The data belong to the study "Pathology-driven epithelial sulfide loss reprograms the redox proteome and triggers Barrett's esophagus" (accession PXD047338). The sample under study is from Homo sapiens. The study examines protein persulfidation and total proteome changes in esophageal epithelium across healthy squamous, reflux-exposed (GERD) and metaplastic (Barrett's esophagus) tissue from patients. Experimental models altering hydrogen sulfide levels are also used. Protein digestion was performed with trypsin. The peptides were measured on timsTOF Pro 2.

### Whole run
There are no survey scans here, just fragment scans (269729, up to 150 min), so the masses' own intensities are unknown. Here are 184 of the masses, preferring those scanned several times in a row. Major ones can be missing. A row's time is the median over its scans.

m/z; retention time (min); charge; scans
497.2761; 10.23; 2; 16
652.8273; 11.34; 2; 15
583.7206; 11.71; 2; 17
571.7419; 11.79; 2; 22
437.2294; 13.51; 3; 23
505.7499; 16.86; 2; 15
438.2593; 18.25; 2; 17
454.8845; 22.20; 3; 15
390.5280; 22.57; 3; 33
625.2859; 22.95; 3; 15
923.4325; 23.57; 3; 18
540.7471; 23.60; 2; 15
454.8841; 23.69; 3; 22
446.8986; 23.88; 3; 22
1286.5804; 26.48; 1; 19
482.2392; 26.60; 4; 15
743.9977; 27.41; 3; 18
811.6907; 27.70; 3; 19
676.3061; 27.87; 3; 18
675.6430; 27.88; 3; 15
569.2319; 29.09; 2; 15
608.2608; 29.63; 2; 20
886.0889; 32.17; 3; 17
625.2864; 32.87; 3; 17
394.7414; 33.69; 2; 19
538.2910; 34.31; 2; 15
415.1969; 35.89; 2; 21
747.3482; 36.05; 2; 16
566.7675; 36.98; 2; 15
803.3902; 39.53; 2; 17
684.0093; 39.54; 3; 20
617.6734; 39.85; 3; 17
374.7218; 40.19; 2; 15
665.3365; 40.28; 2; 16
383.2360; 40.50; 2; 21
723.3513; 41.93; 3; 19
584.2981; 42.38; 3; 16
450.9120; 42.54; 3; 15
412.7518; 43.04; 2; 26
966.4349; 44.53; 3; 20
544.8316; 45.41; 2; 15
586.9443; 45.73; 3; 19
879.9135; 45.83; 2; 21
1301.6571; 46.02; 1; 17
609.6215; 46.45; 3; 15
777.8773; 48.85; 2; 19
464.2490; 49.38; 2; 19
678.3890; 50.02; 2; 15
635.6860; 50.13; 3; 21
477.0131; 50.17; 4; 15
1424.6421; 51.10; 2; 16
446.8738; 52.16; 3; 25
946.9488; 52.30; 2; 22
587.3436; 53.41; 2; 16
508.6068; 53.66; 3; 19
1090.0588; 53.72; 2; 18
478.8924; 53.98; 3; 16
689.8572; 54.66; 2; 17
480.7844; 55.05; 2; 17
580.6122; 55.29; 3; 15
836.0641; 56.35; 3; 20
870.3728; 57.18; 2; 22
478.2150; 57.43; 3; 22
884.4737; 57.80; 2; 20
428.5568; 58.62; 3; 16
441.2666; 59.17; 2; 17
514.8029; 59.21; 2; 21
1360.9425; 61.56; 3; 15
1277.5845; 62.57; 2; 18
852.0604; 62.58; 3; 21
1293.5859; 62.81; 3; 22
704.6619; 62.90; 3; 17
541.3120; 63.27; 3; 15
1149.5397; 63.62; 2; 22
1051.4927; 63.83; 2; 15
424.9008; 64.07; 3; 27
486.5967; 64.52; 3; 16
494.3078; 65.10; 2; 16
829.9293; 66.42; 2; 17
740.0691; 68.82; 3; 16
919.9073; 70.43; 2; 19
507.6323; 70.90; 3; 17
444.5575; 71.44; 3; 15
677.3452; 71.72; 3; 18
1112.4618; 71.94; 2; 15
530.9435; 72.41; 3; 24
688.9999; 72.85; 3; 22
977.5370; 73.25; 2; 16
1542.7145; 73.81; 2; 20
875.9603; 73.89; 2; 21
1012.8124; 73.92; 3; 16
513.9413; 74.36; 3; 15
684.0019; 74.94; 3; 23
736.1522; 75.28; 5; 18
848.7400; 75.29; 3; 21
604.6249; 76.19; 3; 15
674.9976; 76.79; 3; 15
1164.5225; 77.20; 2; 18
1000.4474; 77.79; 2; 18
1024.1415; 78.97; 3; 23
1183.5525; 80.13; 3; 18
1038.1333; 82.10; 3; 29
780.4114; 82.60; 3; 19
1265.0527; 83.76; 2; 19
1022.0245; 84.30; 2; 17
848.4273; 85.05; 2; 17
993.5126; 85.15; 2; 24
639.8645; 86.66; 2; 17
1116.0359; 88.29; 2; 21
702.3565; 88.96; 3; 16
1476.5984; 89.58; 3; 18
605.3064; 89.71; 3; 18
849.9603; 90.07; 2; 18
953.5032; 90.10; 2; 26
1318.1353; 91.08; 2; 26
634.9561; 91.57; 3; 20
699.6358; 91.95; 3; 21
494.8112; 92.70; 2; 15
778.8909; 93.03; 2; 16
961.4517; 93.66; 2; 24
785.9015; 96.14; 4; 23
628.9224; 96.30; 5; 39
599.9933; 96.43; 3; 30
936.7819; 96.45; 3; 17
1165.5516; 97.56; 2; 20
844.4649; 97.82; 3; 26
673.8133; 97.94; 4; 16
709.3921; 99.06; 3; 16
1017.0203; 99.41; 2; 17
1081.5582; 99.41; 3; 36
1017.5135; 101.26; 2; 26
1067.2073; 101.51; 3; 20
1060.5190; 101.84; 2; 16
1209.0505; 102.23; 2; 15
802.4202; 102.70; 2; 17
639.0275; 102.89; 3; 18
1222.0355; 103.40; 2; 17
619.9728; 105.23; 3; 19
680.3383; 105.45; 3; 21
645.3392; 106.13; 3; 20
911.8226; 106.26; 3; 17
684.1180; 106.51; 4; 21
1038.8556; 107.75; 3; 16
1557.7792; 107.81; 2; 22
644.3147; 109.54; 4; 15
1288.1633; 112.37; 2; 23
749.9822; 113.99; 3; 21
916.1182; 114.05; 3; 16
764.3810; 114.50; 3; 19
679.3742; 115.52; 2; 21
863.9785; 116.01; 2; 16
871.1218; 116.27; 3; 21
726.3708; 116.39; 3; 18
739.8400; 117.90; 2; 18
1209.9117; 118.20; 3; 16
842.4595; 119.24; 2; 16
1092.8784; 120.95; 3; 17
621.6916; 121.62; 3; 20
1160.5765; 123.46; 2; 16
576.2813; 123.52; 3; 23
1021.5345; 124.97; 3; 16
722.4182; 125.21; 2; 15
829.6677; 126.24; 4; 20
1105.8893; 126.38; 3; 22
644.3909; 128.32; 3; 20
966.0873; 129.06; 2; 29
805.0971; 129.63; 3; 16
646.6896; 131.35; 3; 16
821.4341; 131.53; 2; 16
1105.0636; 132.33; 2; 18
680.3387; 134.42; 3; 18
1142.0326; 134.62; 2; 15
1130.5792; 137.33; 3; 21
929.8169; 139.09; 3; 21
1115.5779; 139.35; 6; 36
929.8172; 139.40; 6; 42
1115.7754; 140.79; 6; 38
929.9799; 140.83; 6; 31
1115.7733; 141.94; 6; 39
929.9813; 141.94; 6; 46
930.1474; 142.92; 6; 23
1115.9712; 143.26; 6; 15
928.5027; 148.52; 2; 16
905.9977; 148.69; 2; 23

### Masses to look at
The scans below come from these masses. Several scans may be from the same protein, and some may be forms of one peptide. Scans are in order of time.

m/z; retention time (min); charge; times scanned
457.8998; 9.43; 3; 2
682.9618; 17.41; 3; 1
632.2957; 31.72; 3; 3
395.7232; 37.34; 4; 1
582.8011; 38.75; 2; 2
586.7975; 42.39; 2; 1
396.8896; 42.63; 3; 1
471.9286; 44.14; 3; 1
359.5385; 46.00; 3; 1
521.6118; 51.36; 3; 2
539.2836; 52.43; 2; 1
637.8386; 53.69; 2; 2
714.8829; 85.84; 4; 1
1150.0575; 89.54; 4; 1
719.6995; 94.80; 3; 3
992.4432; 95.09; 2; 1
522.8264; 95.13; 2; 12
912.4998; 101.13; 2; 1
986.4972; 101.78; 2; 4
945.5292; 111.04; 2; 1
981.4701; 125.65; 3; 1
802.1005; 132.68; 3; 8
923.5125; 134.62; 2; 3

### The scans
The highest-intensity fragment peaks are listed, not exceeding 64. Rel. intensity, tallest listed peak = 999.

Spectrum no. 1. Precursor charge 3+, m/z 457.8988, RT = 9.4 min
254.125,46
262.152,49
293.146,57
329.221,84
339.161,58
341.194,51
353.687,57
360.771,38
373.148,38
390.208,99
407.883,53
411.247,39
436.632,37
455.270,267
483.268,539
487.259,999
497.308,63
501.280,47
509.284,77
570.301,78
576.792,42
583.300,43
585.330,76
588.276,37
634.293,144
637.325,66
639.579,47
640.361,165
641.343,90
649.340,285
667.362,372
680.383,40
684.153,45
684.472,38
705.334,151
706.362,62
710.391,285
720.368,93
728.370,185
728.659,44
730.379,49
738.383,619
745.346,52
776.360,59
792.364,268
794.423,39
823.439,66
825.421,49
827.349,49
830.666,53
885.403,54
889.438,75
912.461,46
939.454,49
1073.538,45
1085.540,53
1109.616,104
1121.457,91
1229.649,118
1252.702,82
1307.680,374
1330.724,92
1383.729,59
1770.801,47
Proposed peptides:
  TRGPAPSAM[Oxidation]PQSR	very high
Identified fragments:
254.125,46 = ?
262.152,49 = y2+
293.146,57 = ?
329.221,84 = ?
339.161,58 = ?
341.194,51 = ?
353.687,57 = ?
360.771,38 = ?
373.148,38 = ?
390.208,99 = y3+
407.883,53 = ?
411.247,39 = ?
436.632,37 = ?
455.270,267 = a5+
483.268,539 = b5+
487.259,999 = y4+
497.308,63 = ?
501.280,47 = ?
509.284,77 = ?
570.301,78 = y5-CH4SO+
576.792,42 = ?
583.300,43 = ?
585.330,76 = ?
588.276,37 = ?
634.293,144 = y5+
637.325,66 = ?
639.579,47 = ?
640.361,165 = ?
641.343,90 = ?
649.340,285 = b7-H2O+
667.362,372 = b7+
680.383,40 = ?
684.153,45 = ?
684.472,38 = ?
705.334,151 = y6+
706.362,62 = ?
710.391,285 = a8+
720.368,93 = b8-H2O+
728.370,185 = y7-CH4SO+
728.659,44 = ?
730.379,49 = ?
738.383,619 = b8+
745.346,52 = ?
776.360,59 = ?
792.364,268 = y7+
794.423,39 = ?
823.439,66 = ?
825.421,49 = y8-CH4SO+
827.349,49 = ?
830.666,53 = ?
885.403,54 = ?
889.438,75 = ?
912.461,46 = ?
939.454,49 = ?
1073.538,45 = ?
1085.540,53 = ?
1109.616,104 = ?
1121.457,91 = ?
1229.649,118 = ?
1252.702,82 = ?
1307.680,374 = ?
1330.724,92 = ?
1383.729,59 = ?
1770.801,47 = ?

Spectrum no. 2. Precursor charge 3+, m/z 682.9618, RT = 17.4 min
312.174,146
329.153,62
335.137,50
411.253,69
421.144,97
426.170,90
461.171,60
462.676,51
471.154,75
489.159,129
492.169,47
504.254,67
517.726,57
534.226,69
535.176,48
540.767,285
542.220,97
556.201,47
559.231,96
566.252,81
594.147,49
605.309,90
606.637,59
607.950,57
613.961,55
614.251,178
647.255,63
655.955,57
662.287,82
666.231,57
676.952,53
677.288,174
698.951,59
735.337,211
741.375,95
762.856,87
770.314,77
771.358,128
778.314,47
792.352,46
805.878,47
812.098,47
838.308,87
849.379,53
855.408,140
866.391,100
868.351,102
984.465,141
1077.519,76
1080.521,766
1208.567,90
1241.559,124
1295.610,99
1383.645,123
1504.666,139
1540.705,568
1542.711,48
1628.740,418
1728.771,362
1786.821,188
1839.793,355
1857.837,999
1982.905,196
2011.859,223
Proposed peptides:
  [Acetyl]-M[Oxidation]ETSASSSQPQDNSQVHR	very high
Identified fragments:
312.174,146 = y2+
329.153,62 = ?
335.137,50 = ?
411.253,69 = y3+
421.144,97 = ?
426.170,90 = ?
461.171,60 = ?
462.676,51 = ?
471.154,75 = ?
489.159,129 = b4-H2O+
492.169,47 = ?
504.254,67 = ?
517.726,57 = ?
534.226,69 = ?
535.176,48 = ?
540.767,285 = y9++
542.220,97 = PQDNS internal
556.201,47 = ?
559.231,96 = ?
566.252,81 = ?
594.147,49 = ?
605.309,90 = ?
606.637,59 = ?
607.950,57 = ?
613.961,55 = ?
614.251,178 = ?
647.255,63 = ?
655.955,57 = ?
662.287,82 = ?
666.231,57 = ?
676.952,53 = precursor-H2O+++
677.288,174 = precursor-NH3+++
698.951,59 = ?
735.337,211 = y13++
741.375,95 = ?
762.856,87 = ?
770.314,77 = ?
771.358,128 = ?
778.314,47 = ?
792.352,46 = ?
805.878,47 = ?
812.098,47 = ?
838.308,87 = ?
849.379,53 = ?
855.408,140 = y7+
866.391,100 = ?
868.351,102 = ?
984.465,141 = ?
1077.519,76 = ?
1080.521,766 = y9+
1208.567,90 = y10+
1241.559,124 = ?
1295.610,99 = y11+
1383.645,123 = ?
1504.666,139 = ?
1540.705,568 = y14+
1542.711,48 = ?
1628.740,418 = ?
1728.771,362 = y16+
1786.821,188 = ?
1839.793,355 = y17-H2O+
1857.837,999 = y17+
1982.905,196 = ?
2011.859,223 = ?

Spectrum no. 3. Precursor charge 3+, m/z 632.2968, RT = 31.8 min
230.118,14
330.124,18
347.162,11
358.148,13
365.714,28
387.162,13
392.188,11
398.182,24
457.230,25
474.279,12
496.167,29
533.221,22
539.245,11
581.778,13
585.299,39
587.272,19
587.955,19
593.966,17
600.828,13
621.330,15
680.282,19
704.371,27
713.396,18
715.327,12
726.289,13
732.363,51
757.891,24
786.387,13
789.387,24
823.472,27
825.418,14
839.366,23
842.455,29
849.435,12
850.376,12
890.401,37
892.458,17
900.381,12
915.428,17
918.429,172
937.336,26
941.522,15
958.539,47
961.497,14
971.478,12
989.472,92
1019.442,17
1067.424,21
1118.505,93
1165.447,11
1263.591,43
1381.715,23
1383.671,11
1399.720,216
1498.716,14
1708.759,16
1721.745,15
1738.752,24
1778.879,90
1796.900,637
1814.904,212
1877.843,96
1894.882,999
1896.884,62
Proposed peptides:
  RGS[Phospho]DPASGEVEASQLRR	moderate
Identified fragments:
230.118,14 = ?
330.124,18 = ?
347.162,11 = ?
358.148,13 = ?
365.714,28 = y6++
387.162,13 = ?
392.188,11 = ?
398.182,24 = ?
457.230,25 = ?
474.279,12 = ?
496.167,29 = ?
533.221,22 = ?
539.245,11 = ?
581.778,13 = ?
585.299,39 = ?
587.272,19 = ?
587.955,19 = ?
593.966,17 = ?
600.828,13 = ?
621.330,15 = ?
680.282,19 = ?
704.371,27 = ?
713.396,18 = y6-NH3+
715.327,12 = ?
726.289,13 = b14++
732.363,51 = ?
757.891,24 = ?
786.387,13 = ?
789.387,24 = ?
823.472,27 = ?
825.418,14 = ?
839.366,23 = b9-H3PO4+
842.455,29 = ?
849.435,12 = ?
850.376,12 = ?
890.401,37 = ?
892.458,17 = ?
900.381,12 = ?
915.428,17 = ?
918.429,172 = ?
937.336,26 = b9+
941.522,15 = ?
958.539,47 = y8+
961.497,14 = ?
971.478,12 = ?
989.472,92 = ?
1019.442,17 = ?
1067.424,21 = ?
1118.505,93 = ?
1165.447,11 = b11+
1263.591,43 = ?
1381.715,23 = y13-H2O+
1383.671,11 = ?
1399.720,216 = y13+
1498.716,14 = ?
1708.759,16 = ?
1721.745,15 = y16-NH3+
1738.752,24 = y16+
1778.879,90 = ?
1796.900,637 = ?
1814.904,212 = ?
1877.843,96 = ?
1894.882,999 = ?
1896.884,62 = ?

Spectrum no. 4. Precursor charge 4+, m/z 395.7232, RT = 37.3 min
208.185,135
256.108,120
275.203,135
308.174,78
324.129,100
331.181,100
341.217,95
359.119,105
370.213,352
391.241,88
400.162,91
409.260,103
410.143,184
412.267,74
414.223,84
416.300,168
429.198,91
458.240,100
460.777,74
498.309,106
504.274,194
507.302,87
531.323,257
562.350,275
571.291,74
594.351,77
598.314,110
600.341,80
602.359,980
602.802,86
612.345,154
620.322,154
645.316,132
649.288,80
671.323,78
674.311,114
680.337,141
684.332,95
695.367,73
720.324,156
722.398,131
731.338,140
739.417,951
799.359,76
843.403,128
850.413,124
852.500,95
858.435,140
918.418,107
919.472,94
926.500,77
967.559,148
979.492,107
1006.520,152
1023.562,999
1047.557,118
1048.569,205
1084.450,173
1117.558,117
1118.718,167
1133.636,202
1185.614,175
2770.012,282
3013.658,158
Proposed peptides:
  QLVSEGNIHADKIR	high
Identified fragments:
208.185,135 = ?
256.108,120 = ?
275.203,135 = ?
308.174,78 = ?
324.129,100 = HAD internal
331.181,100 = ?
341.217,95 = b3+
359.119,105 = ?
370.213,352 = y6++
391.241,88 = ?
400.162,91 = ?
409.260,103 = ?
410.143,184 = ?
412.267,74 = ?
414.223,84 = ?
416.300,168 = y3+
429.198,91 = ?
458.240,100 = ?
460.777,74 = ?
498.309,106 = ?
504.274,194 = ?
507.302,87 = ?
531.323,257 = y4+
562.350,275 = ?
571.291,74 = ?
594.351,77 = ?
598.314,110 = ?
600.341,80 = ?
602.359,980 = y5+
602.802,86 = ?
612.345,154 = ?
620.322,154 = y11++
645.316,132 = ?
649.288,80 = ?
671.323,78 = ?
674.311,114 = ?
680.337,141 = ?
684.332,95 = ?
695.367,73 = ?
720.324,156 = ?
722.398,131 = y6-NH3+
731.338,140 = ?
739.417,951 = y6+
799.359,76 = ?
843.403,128 = ?
850.413,124 = ?
852.500,95 = y7+
858.435,140 = ?
918.418,107 = ?
919.472,94 = ?
926.500,77 = ?
967.559,148 = ?
979.492,107 = ?
1006.520,152 = ?
1023.562,999 = y9+
1047.557,118 = ?
1048.569,205 = ?
1084.450,173 = ?
1117.558,117 = ?
1118.718,167 = ?
1133.636,202 = ?
1185.614,175 = ?
2770.012,282 = ?
3013.658,158 = ?

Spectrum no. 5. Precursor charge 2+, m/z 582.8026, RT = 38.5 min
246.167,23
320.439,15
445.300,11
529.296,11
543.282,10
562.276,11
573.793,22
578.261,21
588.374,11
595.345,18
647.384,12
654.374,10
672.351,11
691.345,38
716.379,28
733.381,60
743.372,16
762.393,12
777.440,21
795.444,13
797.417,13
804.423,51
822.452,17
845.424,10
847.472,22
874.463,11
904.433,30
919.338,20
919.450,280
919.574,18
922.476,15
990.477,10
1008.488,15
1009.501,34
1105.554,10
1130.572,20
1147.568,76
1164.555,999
Proposed peptides:
  RYEEILDAR	very high
Identified fragments:
246.167,23 = ?
320.439,15 = ?
445.300,11 = ?
529.296,11 = ?
543.282,10 = ?
562.276,11 = ?
573.793,22 = precursor-H2O++
578.261,21 = b4+
588.374,11 = ?
595.345,18 = ?
647.384,12 = ?
654.374,10 = ?
672.351,11 = ?
691.345,38 = b5+
716.379,28 = ?
733.381,60 = ?
743.372,16 = ?
762.393,12 = ?
777.440,21 = ?
795.444,13 = ?
797.417,13 = ?
804.423,51 = b6+
822.452,17 = ?
845.424,10 = y7+
847.472,22 = ?
874.463,11 = ?
904.433,30 = ?
919.338,20 = ?
919.450,280 = b7+
919.574,18 = ?
922.476,15 = ?
990.477,10 = b8+
1008.488,15 = y8+
1009.501,34 = ?
1105.554,10 = ?
1130.572,20 = ?
1147.568,76 = ?
1164.555,999 = ?

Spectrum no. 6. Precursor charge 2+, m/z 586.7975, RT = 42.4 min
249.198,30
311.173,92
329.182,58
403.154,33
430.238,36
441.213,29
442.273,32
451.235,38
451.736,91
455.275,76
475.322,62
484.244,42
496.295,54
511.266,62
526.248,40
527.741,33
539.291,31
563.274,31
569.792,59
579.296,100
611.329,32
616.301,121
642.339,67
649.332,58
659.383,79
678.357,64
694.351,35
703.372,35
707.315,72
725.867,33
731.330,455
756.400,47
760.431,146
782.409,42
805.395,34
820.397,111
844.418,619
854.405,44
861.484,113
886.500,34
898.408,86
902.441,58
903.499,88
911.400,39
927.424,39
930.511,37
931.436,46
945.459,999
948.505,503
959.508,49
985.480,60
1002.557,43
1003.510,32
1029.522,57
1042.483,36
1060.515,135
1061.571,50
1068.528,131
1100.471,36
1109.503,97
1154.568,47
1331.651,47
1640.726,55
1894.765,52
Proposed peptides:
  NITLDDASAPR	very high
Identified fragments:
249.198,30 = ?
311.173,92 = b3-H2O+
329.182,58 = b3+
403.154,33 = ?
430.238,36 = y4+
441.213,29 = ?
442.273,32 = b4+
451.235,38 = ?
451.736,91 = ?
455.275,76 = ?
475.322,62 = ?
484.244,42 = y5-NH3+
496.295,54 = ?
511.266,62 = ?
526.248,40 = ?
527.741,33 = ?
539.291,31 = b5-H2O+
563.274,31 = ?
569.792,59 = ?
579.296,100 = ?
611.329,32 = ?
616.301,121 = y6+
642.339,67 = ?
649.332,58 = ?
659.383,79 = ?
678.357,64 = ?
694.351,35 = ?
703.372,35 = ?
707.315,72 = ?
725.867,33 = ?
731.330,455 = y7+
756.400,47 = ?
760.431,146 = ?
782.409,42 = ?
805.395,34 = ?
820.397,111 = ?
844.418,619 = y8+
854.405,44 = ?
861.484,113 = ?
886.500,34 = ?
898.408,86 = ?
902.441,58 = ?
903.499,88 = ?
911.400,39 = ?
927.424,39 = ?
930.511,37 = ?
931.436,46 = ?
945.459,999 = y9+
948.505,503 = ?
959.508,49 = ?
985.480,60 = ?
1002.557,43 = ?
1003.510,32 = ?
1029.522,57 = ?
1042.483,36 = ?
1060.515,135 = ?
1061.571,50 = ?
1068.528,131 = ?
1100.471,36 = ?
1109.503,97 = ?
1154.568,47 = ?
1331.651,47 = ?
1640.726,55 = ?
1894.765,52 = ?

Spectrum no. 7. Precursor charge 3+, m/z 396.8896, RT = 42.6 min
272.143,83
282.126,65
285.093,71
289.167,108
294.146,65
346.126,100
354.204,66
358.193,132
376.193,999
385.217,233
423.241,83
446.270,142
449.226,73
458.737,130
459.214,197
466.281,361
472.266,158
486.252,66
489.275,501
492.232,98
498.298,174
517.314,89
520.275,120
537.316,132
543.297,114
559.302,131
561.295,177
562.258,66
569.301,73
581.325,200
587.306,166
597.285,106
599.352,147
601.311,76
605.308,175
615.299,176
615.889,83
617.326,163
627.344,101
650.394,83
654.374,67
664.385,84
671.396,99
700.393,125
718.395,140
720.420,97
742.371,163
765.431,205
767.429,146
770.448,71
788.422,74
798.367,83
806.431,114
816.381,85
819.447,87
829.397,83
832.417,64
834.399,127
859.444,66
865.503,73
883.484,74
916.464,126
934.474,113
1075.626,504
Proposed peptides:
  LKLSEELSGGR	very low
  DTLEKIDKAR	very low
The evidence is split between these peptides.
Identified fragments (top candidate):
272.143,83 = ?
282.126,65 = ?
285.093,71 = ?
289.167,108 = y3+
294.146,65 = ?
346.126,100 = SEE internal
354.204,66 = ?
358.193,132 = ?
376.193,999 = y4+
385.217,233 = ?
423.241,83 = ?
446.270,142 = ?
449.226,73 = ?
458.737,130 = ?
459.214,197 = LSEE internal
466.281,361 = ?
472.266,158 = ?
486.252,66 = ?
489.275,501 = y5+
492.232,98 = ?
498.298,174 = ?
517.314,89 = ?
520.275,120 = ?
537.316,132 = ?
543.297,114 = ?
559.302,131 = ?
561.295,177 = ?
562.258,66 = ?
569.301,73 = ?
581.325,200 = ?
587.306,166 = ?
597.285,106 = ?
599.352,147 = ?
601.311,76 = ?
605.308,175 = ?
615.299,176 = ?
615.889,83 = ?
617.326,163 = ?
627.344,101 = ?
650.394,83 = ?
654.374,67 = ?
664.385,84 = ?
671.396,99 = ?
700.393,125 = b6+
718.395,140 = ?
720.420,97 = ?
742.371,163 = ?
765.431,205 = ?
767.429,146 = ?
770.448,71 = ?
788.422,74 = ?
798.367,83 = ?
806.431,114 = ?
816.381,85 = y8-H2O+
819.447,87 = ?
829.397,83 = ?
832.417,64 = ?
834.399,127 = y8+
859.444,66 = ?
865.503,73 = ?
883.484,74 = b8-NH3+
916.464,126 = ?
934.474,113 = ?
1075.626,504 = ?
Looks chimeric with: ESHRLPVDIAYKR, charge 4, m/z 396.72; its peaks: y3+ 466.281, y4+ 537.316, y6+ 765.431, b7+ 819.447, b8+ 934.474

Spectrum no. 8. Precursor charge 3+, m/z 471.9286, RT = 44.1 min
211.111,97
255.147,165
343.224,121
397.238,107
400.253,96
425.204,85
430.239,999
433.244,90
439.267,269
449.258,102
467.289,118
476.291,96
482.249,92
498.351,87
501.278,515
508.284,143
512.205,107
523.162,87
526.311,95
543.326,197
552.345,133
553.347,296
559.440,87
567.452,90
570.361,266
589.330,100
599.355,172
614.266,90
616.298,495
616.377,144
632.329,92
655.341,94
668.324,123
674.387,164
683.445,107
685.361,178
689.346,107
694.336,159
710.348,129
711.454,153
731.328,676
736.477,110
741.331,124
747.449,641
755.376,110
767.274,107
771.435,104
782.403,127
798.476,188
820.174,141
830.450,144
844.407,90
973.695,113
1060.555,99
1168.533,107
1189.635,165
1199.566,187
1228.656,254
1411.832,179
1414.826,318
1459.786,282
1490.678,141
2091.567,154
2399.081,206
Compared with scan 6, this peptide measures about 241.18 Da heavier. Recurring here: scan 6's y4+, y6+, y7+ and y8+. Moved by the same mass: that scan's b3+ to 570.361 (b5+ here), b4+ to 683.445 (b6+ here).
Proposed peptides:
  LKNITLDDASAPR	high
Identified fragments:
211.111,97 = ?
255.147,165 = y2-NH3+
343.224,121 = ?
397.238,107 = ?
400.253,96 = ?
425.204,85 = ?
430.239,999 = y4+
433.244,90 = ?
439.267,269 = ?
449.258,102 = ?
467.289,118 = ?
476.291,96 = ?
482.249,92 = ?
498.351,87 = ?
501.278,515 = y5+
508.284,143 = ?
512.205,107 = ?
523.162,87 = ?
526.311,95 = ?
543.326,197 = ?
552.345,133 = b5-H2O+
553.347,296 = ?
559.440,87 = ?
567.452,90 = ?
570.361,266 = b5+
589.330,100 = ?
599.355,172 = ?
614.266,90 = ?
616.298,495 = y6+
616.377,144 = ?
632.329,92 = ?
655.341,94 = ?
668.324,123 = ?
674.387,164 = ?
683.445,107 = b6+
685.361,178 = ?
689.346,107 = ?
694.336,159 = ?
710.348,129 = ?
711.454,153 = ?
731.328,676 = y7+
736.477,110 = ?
741.331,124 = ?
747.449,641 = ?
755.376,110 = ?
767.274,107 = ?
771.435,104 = ?
782.403,127 = ?
798.476,188 = b7+
820.174,141 = ?
830.450,144 = ?
844.407,90 = y8+
973.695,113 = ?
1060.555,99 = ?
1168.533,107 = ?
1189.635,165 = ?
1199.566,187 = ?
1228.656,254 = ?
1411.832,179 = ?
1414.826,318 = ?
1459.786,282 = ?
1490.678,141 = ?
2091.567,154 = ?
2399.081,206 = ?

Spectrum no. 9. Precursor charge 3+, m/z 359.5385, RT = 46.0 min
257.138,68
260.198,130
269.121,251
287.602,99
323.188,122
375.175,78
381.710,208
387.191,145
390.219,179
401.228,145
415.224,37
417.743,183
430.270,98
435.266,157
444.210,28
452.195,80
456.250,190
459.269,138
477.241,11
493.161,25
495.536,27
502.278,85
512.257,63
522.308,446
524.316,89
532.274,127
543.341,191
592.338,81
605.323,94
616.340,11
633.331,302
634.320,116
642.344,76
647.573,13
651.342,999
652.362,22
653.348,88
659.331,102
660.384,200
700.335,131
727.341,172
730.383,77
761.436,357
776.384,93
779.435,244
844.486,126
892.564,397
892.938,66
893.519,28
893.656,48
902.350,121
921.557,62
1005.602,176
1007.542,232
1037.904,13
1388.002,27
Proposed peptides:
  SPIKESLFR	very high
Identified fragments:
257.138,68 = ?
260.198,130 = ?
269.121,251 = ?
287.602,99 = ?
323.188,122 = ?
375.175,78 = ?
381.710,208 = y6-NH3++
387.191,145 = ?
390.219,179 = y6++
401.228,145 = ?
415.224,37 = ?
417.743,183 = ?
430.270,98 = ?
435.266,157 = y3+
444.210,28 = ?
452.195,80 = ?
456.250,190 = ?
459.269,138 = ?
477.241,11 = ?
493.161,25 = ?
495.536,27 = ?
502.278,85 = ?
512.257,63 = ?
522.308,446 = y4+
524.316,89 = ?
532.274,127 = ?
543.341,191 = ?
592.338,81 = ?
605.323,94 = ?
616.340,11 = ?
633.331,302 = y5-H2O+
634.320,116 = y5-NH3+
642.344,76 = b6+
647.573,13 = ?
651.342,999 = y5+
652.362,22 = ?
653.348,88 = ?
659.331,102 = ?
660.384,200 = ?
700.335,131 = ?
727.341,172 = ?
730.383,77 = ?
761.436,357 = y6-H2O+
776.384,93 = ?
779.435,244 = y6+
844.486,126 = ?
892.564,397 = ?
892.938,66 = ?
893.519,28 = ?
893.656,48 = ?
902.350,121 = ?
921.557,62 = ?
1005.602,176 = ?
1007.542,232 = ?
1037.904,13 = ?
1388.002,27 = ?

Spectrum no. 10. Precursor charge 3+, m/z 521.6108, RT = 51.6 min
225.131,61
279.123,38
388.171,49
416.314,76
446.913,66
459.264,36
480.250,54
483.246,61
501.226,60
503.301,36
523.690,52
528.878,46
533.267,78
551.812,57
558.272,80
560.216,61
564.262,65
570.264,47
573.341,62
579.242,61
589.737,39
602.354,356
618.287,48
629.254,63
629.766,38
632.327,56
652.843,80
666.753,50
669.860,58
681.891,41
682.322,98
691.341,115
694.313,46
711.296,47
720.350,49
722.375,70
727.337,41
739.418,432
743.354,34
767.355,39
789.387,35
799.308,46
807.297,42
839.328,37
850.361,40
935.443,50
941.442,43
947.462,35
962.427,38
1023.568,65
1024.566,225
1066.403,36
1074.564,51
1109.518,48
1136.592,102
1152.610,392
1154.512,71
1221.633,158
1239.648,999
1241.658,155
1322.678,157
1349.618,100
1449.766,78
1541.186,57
Relative to scan 4, this peptide measures about 17.05 Da lighter. The peaks in common include that scan's y5+, y6+ and y9+.
Proposed peptides:
  [Gln->pyro-Glu]-QLVSEGNIHADKIR	high
Identified fragments:
225.131,61 = ?
279.123,38 = ?
388.171,49 = ?
416.314,76 = ?
446.913,66 = ?
459.264,36 = ?
480.250,54 = ?
483.246,61 = ?
501.226,60 = ?
503.301,36 = ?
523.690,52 = ?
528.878,46 = ?
533.267,78 = ?
551.812,57 = ?
558.272,80 = ?
560.216,61 = ?
564.262,65 = ?
570.264,47 = ?
573.341,62 = ?
579.242,61 = ?
589.737,39 = ?
602.354,356 = y5+
618.287,48 = ?
629.254,63 = ?
629.766,38 = ?
632.327,56 = ?
652.843,80 = ?
666.753,50 = ?
669.860,58 = y12++
681.891,41 = ?
682.322,98 = ?
691.341,115 = ?
694.313,46 = b7-NH3+
711.296,47 = ?
720.350,49 = ?
722.375,70 = ?
727.337,41 = ?
739.418,432 = y6+
743.354,34 = ?
767.355,39 = ?
789.387,35 = ?
799.308,46 = ?
807.297,42 = ?
839.328,37 = ?
850.361,40 = ?
935.443,50 = ?
941.442,43 = ?
947.462,35 = ?
962.427,38 = ?
1023.568,65 = y9+
1024.566,225 = ?
1066.403,36 = ?
1074.564,51 = ?
1109.518,48 = ?
1136.592,102 = ?
1152.610,392 = y10+
1154.512,71 = ?
1221.633,158 = y11-H2O+
1239.648,999 = y11+
1241.658,155 = ?
1322.678,157 = ?
1349.618,100 = ?
1449.766,78 = ?
1541.186,57 = ?

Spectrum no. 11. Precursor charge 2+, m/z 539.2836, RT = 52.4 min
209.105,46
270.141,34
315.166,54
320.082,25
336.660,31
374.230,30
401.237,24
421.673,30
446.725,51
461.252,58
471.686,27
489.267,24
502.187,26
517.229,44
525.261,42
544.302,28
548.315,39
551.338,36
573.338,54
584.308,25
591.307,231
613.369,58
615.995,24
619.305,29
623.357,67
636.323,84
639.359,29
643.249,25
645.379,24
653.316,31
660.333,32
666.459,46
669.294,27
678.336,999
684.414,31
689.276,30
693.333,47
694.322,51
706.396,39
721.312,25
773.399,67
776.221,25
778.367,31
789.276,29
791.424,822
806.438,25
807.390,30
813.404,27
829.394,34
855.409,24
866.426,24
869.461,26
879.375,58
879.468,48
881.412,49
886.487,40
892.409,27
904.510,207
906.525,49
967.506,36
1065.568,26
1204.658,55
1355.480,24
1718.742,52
Proposed peptides:
  [Acetyl]-MLLLETGMK	moderate
Identified fragments:
209.105,46 = ?
270.141,34 = ?
315.166,54 = ?
320.082,25 = ?
336.660,31 = ?
374.230,30 = ?
401.237,24 = ?
421.673,30 = ?
446.725,51 = ?
461.252,58 = ?
471.686,27 = ?
489.267,24 = ?
502.187,26 = ?
517.229,44 = ?
525.261,42 = ?
544.302,28 = ?
548.315,39 = ?
551.338,36 = ?
573.338,54 = ?
584.308,25 = ?
591.307,231 = ?
613.369,58 = ?
615.995,24 = ?
619.305,29 = ?
623.357,67 = ?
636.323,84 = ?
639.359,29 = ?
643.249,25 = ?
645.379,24 = ?
653.316,31 = ?
660.333,32 = y6-H2O+
666.459,46 = ?
669.294,27 = ?
678.336,999 = y6+
684.414,31 = ?
689.276,30 = ?
693.333,47 = ?
694.322,51 = ?
706.396,39 = ?
721.312,25 = ?
773.399,67 = ?
776.221,25 = ?
778.367,31 = ?
789.276,29 = ?
791.424,822 = y7+
806.438,25 = ?
807.390,30 = ?
813.404,27 = ?
829.394,34 = ?
855.409,24 = ?
866.426,24 = ?
869.461,26 = ?
879.375,58 = ?
879.468,48 = ?
881.412,49 = ?
886.487,40 = ?
892.409,27 = ?
904.510,207 = y8+
906.525,49 = ?
967.506,36 = ?
1065.568,26 = ?
1204.658,55 = ?
1355.480,24 = ?
1718.742,52 = ?

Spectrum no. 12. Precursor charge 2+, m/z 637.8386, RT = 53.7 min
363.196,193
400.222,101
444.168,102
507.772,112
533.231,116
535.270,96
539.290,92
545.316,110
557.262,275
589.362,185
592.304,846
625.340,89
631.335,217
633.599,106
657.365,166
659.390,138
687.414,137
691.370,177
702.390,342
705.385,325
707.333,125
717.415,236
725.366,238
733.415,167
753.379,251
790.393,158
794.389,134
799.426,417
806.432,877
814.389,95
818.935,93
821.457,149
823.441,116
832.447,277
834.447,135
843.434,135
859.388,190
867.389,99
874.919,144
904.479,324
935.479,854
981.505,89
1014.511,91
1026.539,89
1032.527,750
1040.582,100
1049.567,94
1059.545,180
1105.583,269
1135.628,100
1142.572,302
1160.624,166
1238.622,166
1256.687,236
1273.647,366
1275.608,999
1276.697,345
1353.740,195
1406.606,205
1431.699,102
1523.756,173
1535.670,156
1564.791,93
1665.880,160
Proposed peptides: not identified
Part of the spectrum fits: VAGLETISTATGR, charge 2, m/z 638.35; its peaks: y6+ 592.304, y7+ 705.385, y8+ 806.432, y9+ 935.479, y11+ 1105.583

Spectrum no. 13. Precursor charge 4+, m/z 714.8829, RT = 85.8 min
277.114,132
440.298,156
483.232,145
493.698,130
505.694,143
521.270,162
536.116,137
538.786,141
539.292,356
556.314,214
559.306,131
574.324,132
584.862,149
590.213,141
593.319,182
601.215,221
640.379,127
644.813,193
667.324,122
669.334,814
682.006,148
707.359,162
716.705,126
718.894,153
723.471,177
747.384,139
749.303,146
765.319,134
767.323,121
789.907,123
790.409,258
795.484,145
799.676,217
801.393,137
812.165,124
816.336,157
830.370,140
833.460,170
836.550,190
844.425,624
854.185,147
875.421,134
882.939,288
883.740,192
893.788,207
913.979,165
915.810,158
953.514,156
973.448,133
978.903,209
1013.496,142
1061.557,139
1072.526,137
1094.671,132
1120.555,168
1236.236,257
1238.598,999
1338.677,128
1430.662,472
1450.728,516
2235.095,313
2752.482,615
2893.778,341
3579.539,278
Proposed peptides:
  LGPLKLTLEQGQQLVAEGHPGASQASAR	high
Identified fragments:
277.114,132 = ?
440.298,156 = ?
483.232,145 = ?
493.698,130 = ?
505.694,143 = ?
521.270,162 = ?
536.116,137 = ?
538.786,141 = ?
539.292,356 = ?
556.314,214 = ?
559.306,131 = ?
574.324,132 = ?
584.862,149 = ?
590.213,141 = ?
593.319,182 = ?
601.215,221 = ?
640.379,127 = ?
644.813,193 = ?
667.324,122 = ?
669.334,814 = y14++
682.006,148 = ?
707.359,162 = ?
716.705,126 = ?
718.894,153 = ?
723.471,177 = b7+
747.384,139 = y8+
749.303,146 = ?
765.319,134 = ?
767.323,121 = ?
789.907,123 = y16++
790.409,258 = ?
795.484,145 = ?
799.676,217 = ?
801.393,137 = ?
812.165,124 = ?
816.336,157 = ?
830.370,140 = ?
833.460,170 = ?
836.550,190 = b8+
844.425,624 = y9+
854.185,147 = ?
875.421,134 = ?
882.939,288 = ?
883.740,192 = ?
893.788,207 = ?
913.979,165 = ?
915.810,158 = ?
953.514,156 = ?
973.448,133 = ?
978.903,209 = ?
1013.496,142 = ?
1061.557,139 = ?
1072.526,137 = ?
1094.671,132 = ?
1120.555,168 = ?
1236.236,257 = ?
1238.598,999 = y13+
1338.677,128 = ?
1430.662,472 = ?
1450.728,516 = y15+
2235.095,313 = y22+
2752.482,615 = ?
2893.778,341 = ?
3579.539,278 = ?

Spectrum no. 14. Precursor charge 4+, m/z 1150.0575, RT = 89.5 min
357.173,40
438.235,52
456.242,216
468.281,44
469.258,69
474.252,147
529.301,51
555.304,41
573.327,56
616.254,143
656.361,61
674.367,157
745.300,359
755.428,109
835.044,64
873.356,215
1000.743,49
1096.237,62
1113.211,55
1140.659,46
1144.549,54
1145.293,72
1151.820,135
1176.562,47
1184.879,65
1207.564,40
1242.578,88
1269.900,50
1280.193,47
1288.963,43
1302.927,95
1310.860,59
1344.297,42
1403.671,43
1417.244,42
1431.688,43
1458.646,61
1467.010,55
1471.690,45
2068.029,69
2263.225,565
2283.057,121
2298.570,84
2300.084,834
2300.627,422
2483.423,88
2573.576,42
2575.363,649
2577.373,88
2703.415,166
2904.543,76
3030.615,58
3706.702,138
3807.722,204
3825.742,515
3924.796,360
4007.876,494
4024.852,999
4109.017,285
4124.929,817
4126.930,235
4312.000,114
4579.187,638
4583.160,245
Proposed peptides: not identified

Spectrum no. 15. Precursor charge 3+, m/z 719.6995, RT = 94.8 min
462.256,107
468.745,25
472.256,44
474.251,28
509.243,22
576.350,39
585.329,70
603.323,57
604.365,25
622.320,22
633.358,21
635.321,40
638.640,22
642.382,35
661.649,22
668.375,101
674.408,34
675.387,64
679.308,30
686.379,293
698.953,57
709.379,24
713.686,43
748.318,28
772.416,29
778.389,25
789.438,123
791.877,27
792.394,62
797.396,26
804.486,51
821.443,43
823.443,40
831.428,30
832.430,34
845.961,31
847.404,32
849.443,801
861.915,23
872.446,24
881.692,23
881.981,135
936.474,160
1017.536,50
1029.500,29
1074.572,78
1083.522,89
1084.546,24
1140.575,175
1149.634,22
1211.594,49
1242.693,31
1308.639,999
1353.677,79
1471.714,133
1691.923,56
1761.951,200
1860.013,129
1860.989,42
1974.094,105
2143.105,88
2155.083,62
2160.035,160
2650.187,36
Proposed peptides:
  VRTDITYPAGFM[Oxidation]DVISIDK	very high
Identified fragments:
462.256,107 = y4+
468.745,25 = y8++
472.256,44 = b4+
474.251,28 = ?
509.243,22 = ?
576.350,39 = ?
585.329,70 = b5+
603.323,57 = ?
604.365,25 = ?
622.320,22 = ?
633.358,21 = ?
635.321,40 = ?
638.640,22 = ?
642.382,35 = ?
661.649,22 = ?
668.375,101 = b6-H2O+
674.408,34 = y6+
675.387,64 = ?
679.308,30 = ?
686.379,293 = b6+
698.953,57 = ?
709.379,24 = ?
713.686,43 = precursor-H2O+++
748.318,28 = ?
772.416,29 = y7-NH3+
778.389,25 = ?
789.438,123 = y7+
791.877,27 = b14++
792.394,62 = ?
797.396,26 = ?
804.486,51 = ?
821.443,43 = ?
823.443,40 = ?
831.428,30 = b7-H2O+
832.430,34 = b7-NH3+
845.961,31 = ?
847.404,32 = ?
849.443,801 = b7+
861.915,23 = ?
872.446,24 = ?
881.692,23 = ?
881.981,135 = ?
936.474,160 = y8+
1017.536,50 = b9+
1029.500,29 = y18++
1074.572,78 = b10+
1083.522,89 = y9+
1084.546,24 = ?
1140.575,175 = y10+
1149.634,22 = ?
1211.594,49 = y11+
1242.693,31 = ?
1308.639,999 = y12+
1353.677,79 = ?
1471.714,133 = y13+
1691.923,56 = ?
1761.951,200 = ?
1860.013,129 = ?
1860.989,42 = ?
1974.094,105 = ?
2143.105,88 = ?
2155.083,62 = ?
2160.035,160 = ?
2650.187,36 = ?

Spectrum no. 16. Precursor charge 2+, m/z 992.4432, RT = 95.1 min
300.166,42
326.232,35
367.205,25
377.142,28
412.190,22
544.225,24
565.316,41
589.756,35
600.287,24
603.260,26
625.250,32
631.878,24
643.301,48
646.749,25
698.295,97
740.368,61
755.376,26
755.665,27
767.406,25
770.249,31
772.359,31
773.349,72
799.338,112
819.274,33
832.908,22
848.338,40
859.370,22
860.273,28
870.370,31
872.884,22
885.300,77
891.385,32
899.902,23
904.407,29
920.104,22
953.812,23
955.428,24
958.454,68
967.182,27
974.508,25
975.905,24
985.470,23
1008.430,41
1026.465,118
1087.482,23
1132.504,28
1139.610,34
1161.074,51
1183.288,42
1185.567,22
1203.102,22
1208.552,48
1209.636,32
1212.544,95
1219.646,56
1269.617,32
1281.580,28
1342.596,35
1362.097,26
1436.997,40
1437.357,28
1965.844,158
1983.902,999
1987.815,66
Proposed peptides:
  WLEDVEWQVTSEDYGK	high
Identified fragments:
300.166,42 = b2+
326.232,35 = ?
367.205,25 = ?
377.142,28 = ?
412.190,22 = ?
544.225,24 = b4+
565.316,41 = ?
589.756,35 = ?
600.287,24 = ?
603.260,26 = ?
625.250,32 = ?
631.878,24 = ?
643.301,48 = b5+
646.749,25 = ?
698.295,97 = y6+
740.368,61 = ?
755.376,26 = ?
755.665,27 = ?
767.406,25 = ?
770.249,31 = ?
772.359,31 = b6+
773.349,72 = ?
799.338,112 = y7+
819.274,33 = ?
832.908,22 = ?
848.338,40 = ?
859.370,22 = ?
860.273,28 = ?
870.370,31 = ?
872.884,22 = ?
885.300,77 = ?
891.385,32 = ?
899.902,23 = ?
904.407,29 = ?
920.104,22 = ?
953.812,23 = ?
955.428,24 = ?
958.454,68 = ?
967.182,27 = ?
974.508,25 = ?
975.905,24 = ?
985.470,23 = ?
1008.430,41 = ?
1026.465,118 = y9+
1087.482,23 = ?
1132.504,28 = ?
1139.610,34 = ?
1161.074,51 = ?
1183.288,42 = ?
1185.567,22 = b9+
1203.102,22 = ?
1208.552,48 = ?
1209.636,32 = ?
1212.544,95 = y10+
1219.646,56 = ?
1269.617,32 = ?
1281.580,28 = ?
1342.596,35 = ?
1362.097,26 = ?
1436.997,40 = ?
1437.357,28 = ?
1965.844,158 = ?
1983.902,999 = ?
1987.815,66 = ?

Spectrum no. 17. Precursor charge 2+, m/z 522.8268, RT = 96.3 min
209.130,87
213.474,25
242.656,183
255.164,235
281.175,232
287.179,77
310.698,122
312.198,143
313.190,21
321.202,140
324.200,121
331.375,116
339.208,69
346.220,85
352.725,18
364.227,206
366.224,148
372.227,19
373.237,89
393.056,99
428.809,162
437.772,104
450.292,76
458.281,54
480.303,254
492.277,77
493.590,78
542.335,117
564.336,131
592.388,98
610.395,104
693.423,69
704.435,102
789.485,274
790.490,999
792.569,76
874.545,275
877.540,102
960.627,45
Proposed peptides:
  [Acetyl]-VIGILVFNK	high
Identified fragments:
209.130,87 = ?
213.474,25 = ?
242.656,183 = ?
255.164,235 = ?
281.175,232 = ?
287.179,77 = ?
310.698,122 = y5++
312.198,143 = b3+
313.190,21 = ?
321.202,140 = ?
324.200,121 = ?
331.375,116 = ?
339.208,69 = ?
346.220,85 = ?
352.725,18 = ?
364.227,206 = ?
366.224,148 = ?
372.227,19 = ?
373.237,89 = ?
393.056,99 = ?
428.809,162 = ?
437.772,104 = ?
450.292,76 = ?
458.281,54 = ?
480.303,254 = ?
492.277,77 = ?
493.590,78 = ?
542.335,117 = ?
564.336,131 = ?
592.388,98 = ?
610.395,104 = ?
693.423,69 = ?
704.435,102 = ?
789.485,274 = ?
790.490,999 = y7+
792.569,76 = ?
874.545,275 = ?
877.540,102 = ?
960.627,45 = ?

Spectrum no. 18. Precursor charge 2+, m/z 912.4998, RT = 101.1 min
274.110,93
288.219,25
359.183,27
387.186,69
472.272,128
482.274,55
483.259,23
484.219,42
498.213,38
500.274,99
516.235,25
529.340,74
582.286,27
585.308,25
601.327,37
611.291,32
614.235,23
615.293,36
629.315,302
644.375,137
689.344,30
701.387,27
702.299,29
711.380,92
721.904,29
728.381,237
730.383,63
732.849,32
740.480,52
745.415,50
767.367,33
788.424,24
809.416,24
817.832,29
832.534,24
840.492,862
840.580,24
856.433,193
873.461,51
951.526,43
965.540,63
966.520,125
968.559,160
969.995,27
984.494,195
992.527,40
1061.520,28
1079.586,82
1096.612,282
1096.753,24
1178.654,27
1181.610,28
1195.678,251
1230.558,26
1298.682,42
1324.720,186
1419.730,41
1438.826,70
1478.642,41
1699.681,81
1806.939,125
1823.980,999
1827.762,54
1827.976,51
Proposed peptides:
  TGDLLEVQQPVDLGALR	very high
Identified fragments:
274.110,93 = ?
288.219,25 = ?
359.183,27 = ?
387.186,69 = b4+
472.272,128 = ?
482.274,55 = ?
483.259,23 = ?
484.219,42 = ?
498.213,38 = ?
500.274,99 = b5+
516.235,25 = ?
529.340,74 = y5+
582.286,27 = ?
585.308,25 = ?
601.327,37 = ?
611.291,32 = ?
614.235,23 = ?
615.293,36 = ?
629.315,302 = b6+
644.375,137 = y6+
689.344,30 = ?
701.387,27 = ?
702.299,29 = ?
711.380,92 = ?
721.904,29 = ?
728.381,237 = b7+
730.383,63 = ?
732.849,32 = ?
740.480,52 = ?
745.415,50 = ?
767.367,33 = ?
788.424,24 = ?
809.416,24 = ?
817.832,29 = ?
832.534,24 = ?
840.492,862 = y8+
840.580,24 = ?
856.433,193 = b8+
873.461,51 = ?
951.526,43 = y9-NH3+
965.540,63 = ?
966.520,125 = ?
968.559,160 = y9+
969.995,27 = ?
984.494,195 = b9+
992.527,40 = ?
1061.520,28 = ?
1079.586,82 = y10-NH3+
1096.612,282 = y10+
1096.753,24 = ?
1178.654,27 = y11-NH3+
1181.610,28 = ?
1195.678,251 = y11+
1230.558,26 = ?
1298.682,42 = ?
1324.720,186 = y12+
1419.730,41 = ?
1438.826,70 = ?
1478.642,41 = ?
1699.681,81 = ?
1806.939,125 = ?
1823.980,999 = precursor+
1827.762,54 = ?
1827.976,51 = ?

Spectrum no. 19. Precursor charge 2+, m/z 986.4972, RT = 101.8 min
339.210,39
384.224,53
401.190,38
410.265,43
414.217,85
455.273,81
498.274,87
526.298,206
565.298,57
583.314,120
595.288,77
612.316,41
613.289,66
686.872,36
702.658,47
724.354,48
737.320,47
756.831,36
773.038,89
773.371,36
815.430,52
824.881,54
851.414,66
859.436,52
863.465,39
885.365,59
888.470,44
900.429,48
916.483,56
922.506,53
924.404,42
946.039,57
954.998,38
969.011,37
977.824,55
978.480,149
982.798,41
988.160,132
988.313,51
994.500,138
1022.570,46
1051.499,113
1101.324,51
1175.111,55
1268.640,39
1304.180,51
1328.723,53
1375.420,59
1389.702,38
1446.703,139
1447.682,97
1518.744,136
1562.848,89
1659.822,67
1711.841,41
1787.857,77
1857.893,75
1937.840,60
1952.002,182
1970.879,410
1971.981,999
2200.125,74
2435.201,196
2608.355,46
Proposed peptides:
  ALGAAAAGPELAELQEM[Oxidation]WK	high
Identified fragments:
339.210,39 = ?
384.224,53 = b5+
401.190,38 = ?
410.265,43 = ?
414.217,85 = ?
455.273,81 = ?
498.274,87 = ?
526.298,206 = b7+
565.298,57 = b8-H2O+
583.314,120 = b8+
595.288,77 = ?
612.316,41 = ?
613.289,66 = ?
686.872,36 = ?
702.658,47 = ?
724.354,48 = ?
737.320,47 = y5+
756.831,36 = ?
773.038,89 = ?
773.371,36 = ?
815.430,52 = ?
824.881,54 = ?
851.414,66 = ?
859.436,52 = ?
863.465,39 = ?
885.365,59 = ?
888.470,44 = ?
900.429,48 = ?
916.483,56 = ?
922.506,53 = b11+
924.404,42 = ?
946.039,57 = ?
954.998,38 = ?
969.011,37 = ?
977.824,55 = ?
978.480,149 = ?
982.798,41 = ?
988.160,132 = ?
988.313,51 = ?
994.500,138 = ?
1022.570,46 = ?
1051.499,113 = ?
1101.324,51 = ?
1175.111,55 = ?
1268.640,39 = ?
1304.180,51 = ?
1328.723,53 = ?
1375.420,59 = ?
1389.702,38 = ?
1446.703,139 = y12+
1447.682,97 = ?
1518.744,136 = ?
1562.848,89 = ?
1659.822,67 = y15+
1711.841,41 = ?
1787.857,77 = y17+
1857.893,75 = ?
1937.840,60 = ?
1952.002,182 = ?
1970.879,410 = ?
1971.981,999 = precursor+
2200.125,74 = ?
2435.201,196 = ?
2608.355,46 = ?

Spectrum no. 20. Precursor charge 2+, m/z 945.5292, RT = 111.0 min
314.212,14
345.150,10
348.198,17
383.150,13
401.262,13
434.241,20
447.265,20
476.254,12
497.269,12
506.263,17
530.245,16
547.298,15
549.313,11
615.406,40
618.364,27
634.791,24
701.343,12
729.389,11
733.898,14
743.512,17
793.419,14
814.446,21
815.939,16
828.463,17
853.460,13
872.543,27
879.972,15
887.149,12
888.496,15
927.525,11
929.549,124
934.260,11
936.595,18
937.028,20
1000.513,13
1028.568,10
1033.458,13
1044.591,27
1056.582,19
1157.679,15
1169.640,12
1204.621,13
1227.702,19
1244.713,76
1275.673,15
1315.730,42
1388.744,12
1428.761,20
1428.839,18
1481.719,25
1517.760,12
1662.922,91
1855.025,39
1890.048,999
Proposed peptides:
  VQSFLASLDGEKLELLK	very high
Identified fragments:
314.212,14 = ?
345.150,10 = ?
348.198,17 = ?
383.150,13 = ?
401.262,13 = ?
434.241,20 = ?
447.265,20 = ?
476.254,12 = ?
497.269,12 = ?
506.263,17 = ?
530.245,16 = ?
547.298,15 = ?
549.313,11 = ?
615.406,40 = y5+
618.364,27 = ?
634.791,24 = ?
701.343,12 = ?
729.389,11 = ?
733.898,14 = ?
743.512,17 = y6+
793.419,14 = ?
814.446,21 = ?
815.939,16 = b15++
828.463,17 = b8-H2O+
853.460,13 = ?
872.543,27 = y7+
879.972,15 = ?
887.149,12 = ?
888.496,15 = ?
927.525,11 = ?
929.549,124 = y8+
934.260,11 = ?
936.595,18 = ?
937.028,20 = precursor-NH3++
1000.513,13 = b10-H2O+
1028.568,10 = ?
1033.458,13 = ?
1044.591,27 = y9+
1056.582,19 = ?
1157.679,15 = y10+
1169.640,12 = ?
1204.621,13 = ?
1227.702,19 = y11-NH3+
1244.713,76 = y11+
1275.673,15 = b12+
1315.730,42 = y12+
1388.744,12 = b13+
1428.761,20 = ?
1428.839,18 = y13+
1481.719,25 = ?
1517.760,12 = b14+
1662.922,91 = y15+
1855.025,39 = ?
1890.048,999 = precursor+

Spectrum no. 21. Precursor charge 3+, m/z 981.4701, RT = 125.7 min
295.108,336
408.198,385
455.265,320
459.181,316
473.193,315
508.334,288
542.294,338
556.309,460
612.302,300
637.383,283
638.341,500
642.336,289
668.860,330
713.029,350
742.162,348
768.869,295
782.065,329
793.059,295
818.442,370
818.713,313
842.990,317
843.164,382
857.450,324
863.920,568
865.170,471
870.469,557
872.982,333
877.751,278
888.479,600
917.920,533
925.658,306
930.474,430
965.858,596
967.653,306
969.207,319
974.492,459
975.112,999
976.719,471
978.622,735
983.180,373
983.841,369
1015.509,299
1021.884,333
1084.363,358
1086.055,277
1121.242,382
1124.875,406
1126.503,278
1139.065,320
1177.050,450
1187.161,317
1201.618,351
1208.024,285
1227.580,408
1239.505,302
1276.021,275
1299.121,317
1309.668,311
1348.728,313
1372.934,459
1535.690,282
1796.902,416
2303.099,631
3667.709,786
Proposed peptides: no peptide assigned

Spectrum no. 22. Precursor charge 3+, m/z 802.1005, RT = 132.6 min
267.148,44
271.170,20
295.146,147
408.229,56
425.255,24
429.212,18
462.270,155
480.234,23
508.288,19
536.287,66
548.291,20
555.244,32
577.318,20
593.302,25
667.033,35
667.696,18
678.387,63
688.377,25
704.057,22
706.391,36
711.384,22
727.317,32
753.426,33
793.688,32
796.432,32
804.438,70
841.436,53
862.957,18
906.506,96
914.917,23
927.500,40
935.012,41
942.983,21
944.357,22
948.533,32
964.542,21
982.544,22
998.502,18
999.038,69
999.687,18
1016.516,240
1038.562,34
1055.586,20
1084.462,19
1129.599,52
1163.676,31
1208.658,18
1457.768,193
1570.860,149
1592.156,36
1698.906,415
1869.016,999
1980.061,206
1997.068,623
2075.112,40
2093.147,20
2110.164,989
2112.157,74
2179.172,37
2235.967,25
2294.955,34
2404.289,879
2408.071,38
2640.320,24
Proposed peptides:
  FFLQGIQLNTILPDARDPAFK	very high
Identified fragments:
267.148,44 = a2+
271.170,20 = ?
295.146,147 = b2+
408.229,56 = b3+
425.255,24 = ?
429.212,18 = ?
462.270,155 = y4+
480.234,23 = ?
508.288,19 = a4+
536.287,66 = b4+
548.291,20 = ?
555.244,32 = ?
577.318,20 = ?
593.302,25 = b5+
667.033,35 = ?
667.696,18 = ?
678.387,63 = ?
688.377,25 = b6-H2O+
704.057,22 = y19+++
706.391,36 = b6+
711.384,22 = ?
727.317,32 = ?
753.426,33 = ?
793.688,32 = ?
796.432,32 = precursor-NH3+++
804.438,70 = y7+
841.436,53 = y15-NH3++
862.957,18 = ?
906.506,96 = y16++
914.917,23 = ?
927.500,40 = ?
935.012,41 = y17++
942.983,21 = ?
944.357,22 = ?
948.533,32 = ?
964.542,21 = ?
982.544,22 = ?
998.502,18 = y9-H2O+
999.038,69 = y18++
999.687,18 = ?
1016.516,240 = y9+
1038.562,34 = ?
1055.586,20 = y19++
1084.462,19 = ?
1129.599,52 = y10+
1163.676,31 = ?
1208.658,18 = ?
1457.768,193 = y13+
1570.860,149 = y14+
1592.156,36 = ?
1698.906,415 = y15+
1869.016,999 = y17+
1980.061,206 = y18-NH3+
1997.068,623 = y18+
2075.112,40 = ?
2093.147,20 = b19-H2O+
2110.164,989 = y19+
2112.157,74 = ?
2179.172,37 = ?
2235.967,25 = ?
2294.955,34 = ?
2404.289,879 = precursor+
2408.071,38 = ?
2640.320,24 = ?

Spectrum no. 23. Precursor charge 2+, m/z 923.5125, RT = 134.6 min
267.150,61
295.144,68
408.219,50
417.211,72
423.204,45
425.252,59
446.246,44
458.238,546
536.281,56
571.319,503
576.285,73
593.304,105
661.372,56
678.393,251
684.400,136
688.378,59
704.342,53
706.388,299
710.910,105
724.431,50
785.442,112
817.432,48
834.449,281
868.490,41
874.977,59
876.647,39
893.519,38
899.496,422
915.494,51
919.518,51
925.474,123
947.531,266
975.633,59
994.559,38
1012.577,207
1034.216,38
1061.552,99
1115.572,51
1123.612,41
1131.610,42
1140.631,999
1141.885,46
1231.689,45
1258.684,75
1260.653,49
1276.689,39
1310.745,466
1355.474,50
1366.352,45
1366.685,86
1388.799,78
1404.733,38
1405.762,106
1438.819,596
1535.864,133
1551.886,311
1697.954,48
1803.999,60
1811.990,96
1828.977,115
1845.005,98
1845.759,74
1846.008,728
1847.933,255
Against scan 22, the neutral mass is about 558.27 Da lighter. Shared peaks include that scan's b2+, b4+, b5+ and b6+. Shifted by that mass: scan 22's y9+ to 458.238 (y4+ here), y10+ to 571.319 (y5+ here), y13+ to 899.496 (y8+ here), y14+ to 1012.577 (y9+ here), y15+ to 1140.631 (y10+ here).
Proposed peptides:
  FFLQGIQLNTILPDAR	very high
Identified fragments:
267.150,61 = a2+
295.144,68 = b2+
408.219,50 = ?
417.211,72 = ?
423.204,45 = ?
425.252,59 = ?
446.246,44 = ?
458.238,546 = y4+
536.281,56 = b4+
571.319,503 = y5+
576.285,73 = b5-NH3+
593.304,105 = b5+
661.372,56 = ?
678.393,251 = a6+
684.400,136 = y6+
688.378,59 = b6-H2O+
704.342,53 = ?
706.388,299 = b6+
710.910,105 = y13-H2O++
724.431,50 = ?
785.442,112 = y7+
817.432,48 = b7-NH3+
834.449,281 = b7+
868.490,41 = ?
874.977,59 = ?
876.647,39 = ?
893.519,38 = ?
899.496,422 = y8+
915.494,51 = ?
919.518,51 = ?
925.474,123 = ?
947.531,266 = b8+
975.633,59 = ?
994.559,38 = y9-H2O+
1012.577,207 = y9+
1034.216,38 = ?
1061.552,99 = ?
1115.572,51 = ?
1123.612,41 = y10-NH3+
1131.610,42 = ?
1140.631,999 = y10+
1141.885,46 = ?
1231.689,45 = ?
1258.684,75 = b11-NH3+
1260.653,49 = ?
1276.689,39 = ?
1310.745,466 = y12+
1355.474,50 = ?
1366.352,45 = ?
1366.685,86 = ?
1388.799,78 = b12+
1404.733,38 = ?
1405.762,106 = ?
1438.819,596 = y13+
1535.864,133 = ?
1551.886,311 = y14+
1697.954,48 = ?
1803.999,60 = ?
1811.990,96 = ?
1828.977,115 = ?
1845.005,98 = ?
1845.759,74 = ?
1846.008,728 = precursor+
1847.933,255 = ?

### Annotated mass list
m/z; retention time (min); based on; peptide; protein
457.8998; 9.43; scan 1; TRGPAPSAM[Oxidation]PQSR; SPTBN2
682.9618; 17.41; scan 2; [Acetyl]-M[Oxidation]ETSASSSQPQDNSQVHR; TMEM40
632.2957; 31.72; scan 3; RGS[Phospho]DPASGEVEASQLRR (uncertain); TMEM40, if the peptide is right
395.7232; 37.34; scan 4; QLVSEGNIHADKIR; SPTBN2
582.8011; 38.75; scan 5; RYEEILDAR; GOLGA4
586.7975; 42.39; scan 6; NITLDDASAPR; CSDE1
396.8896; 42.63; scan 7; LKLSEELSGGR (only a guess); ACTR3, if the peptide is right
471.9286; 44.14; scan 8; LKNITLDDASAPR; CSDE1
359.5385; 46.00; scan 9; SPIKESLFR; GOLGA4
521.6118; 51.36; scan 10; [Gln->pyro-Glu]-QLVSEGNIHADKIR; SPTBN2
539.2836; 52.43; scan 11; [Acetyl]-MLLLETGMK (uncertain); ARHGAP17, if the peptide is right
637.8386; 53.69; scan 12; not assigned; -
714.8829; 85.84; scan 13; LGPLKLTLEQGQQLVAEGHPGASQASAR; SPTBN2
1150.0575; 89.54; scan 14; not assigned; -
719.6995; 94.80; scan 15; VRTDITYPAGFM[Oxidation]DVISIDK; RPS4X
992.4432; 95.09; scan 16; WLEDVEWQVTSEDYGK; SPTA1
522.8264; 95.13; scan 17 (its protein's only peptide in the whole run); [Acetyl]-VIGILVFNK; ADGRB1 (or a close relative) (rests on one peptide)
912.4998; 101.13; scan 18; TGDLLEVQQPVDLGALR; OPLAH
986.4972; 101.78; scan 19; ALGAAAAGPELAELQEM[Oxidation]WK; SPTBN2
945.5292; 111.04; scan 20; VQSFLASLDGEKLELLK; FAM114A1
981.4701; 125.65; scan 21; not assigned; -
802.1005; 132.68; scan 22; FFLQGIQLNTILPDARDPAFK; LAMP1
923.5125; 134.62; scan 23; FFLQGIQLNTILPDAR; LAMP1

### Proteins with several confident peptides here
- Scans 1, 4, 10, 13 and 19: 4 peptides of Spectrin beta chain, non-erythrocytic 2 (SPTBN2, O15020). These scans cover residues 694-721, 1237-1250, 1553-1571 and 2186-2198 of its 2390 residues.
- Scans 5 and 9: 2 peptides of Golgin subfamily A member 4 (GOLGA4, Q13439). These scans cover residues 78-86 and 2058-2066 of its 2230 residues.
- Scans 6 and 8: 2 peptides of Cold shock domain-containing protein E1 (CSDE1, O75534). These scans cover residues 757-769 of its 798 residues.
- Scans 22 and 23: 2 peptides of Lysosome-associated membrane glycoprotein 1 (LAMP1, P11279). These scans cover residues 299-319 of its 417 residues.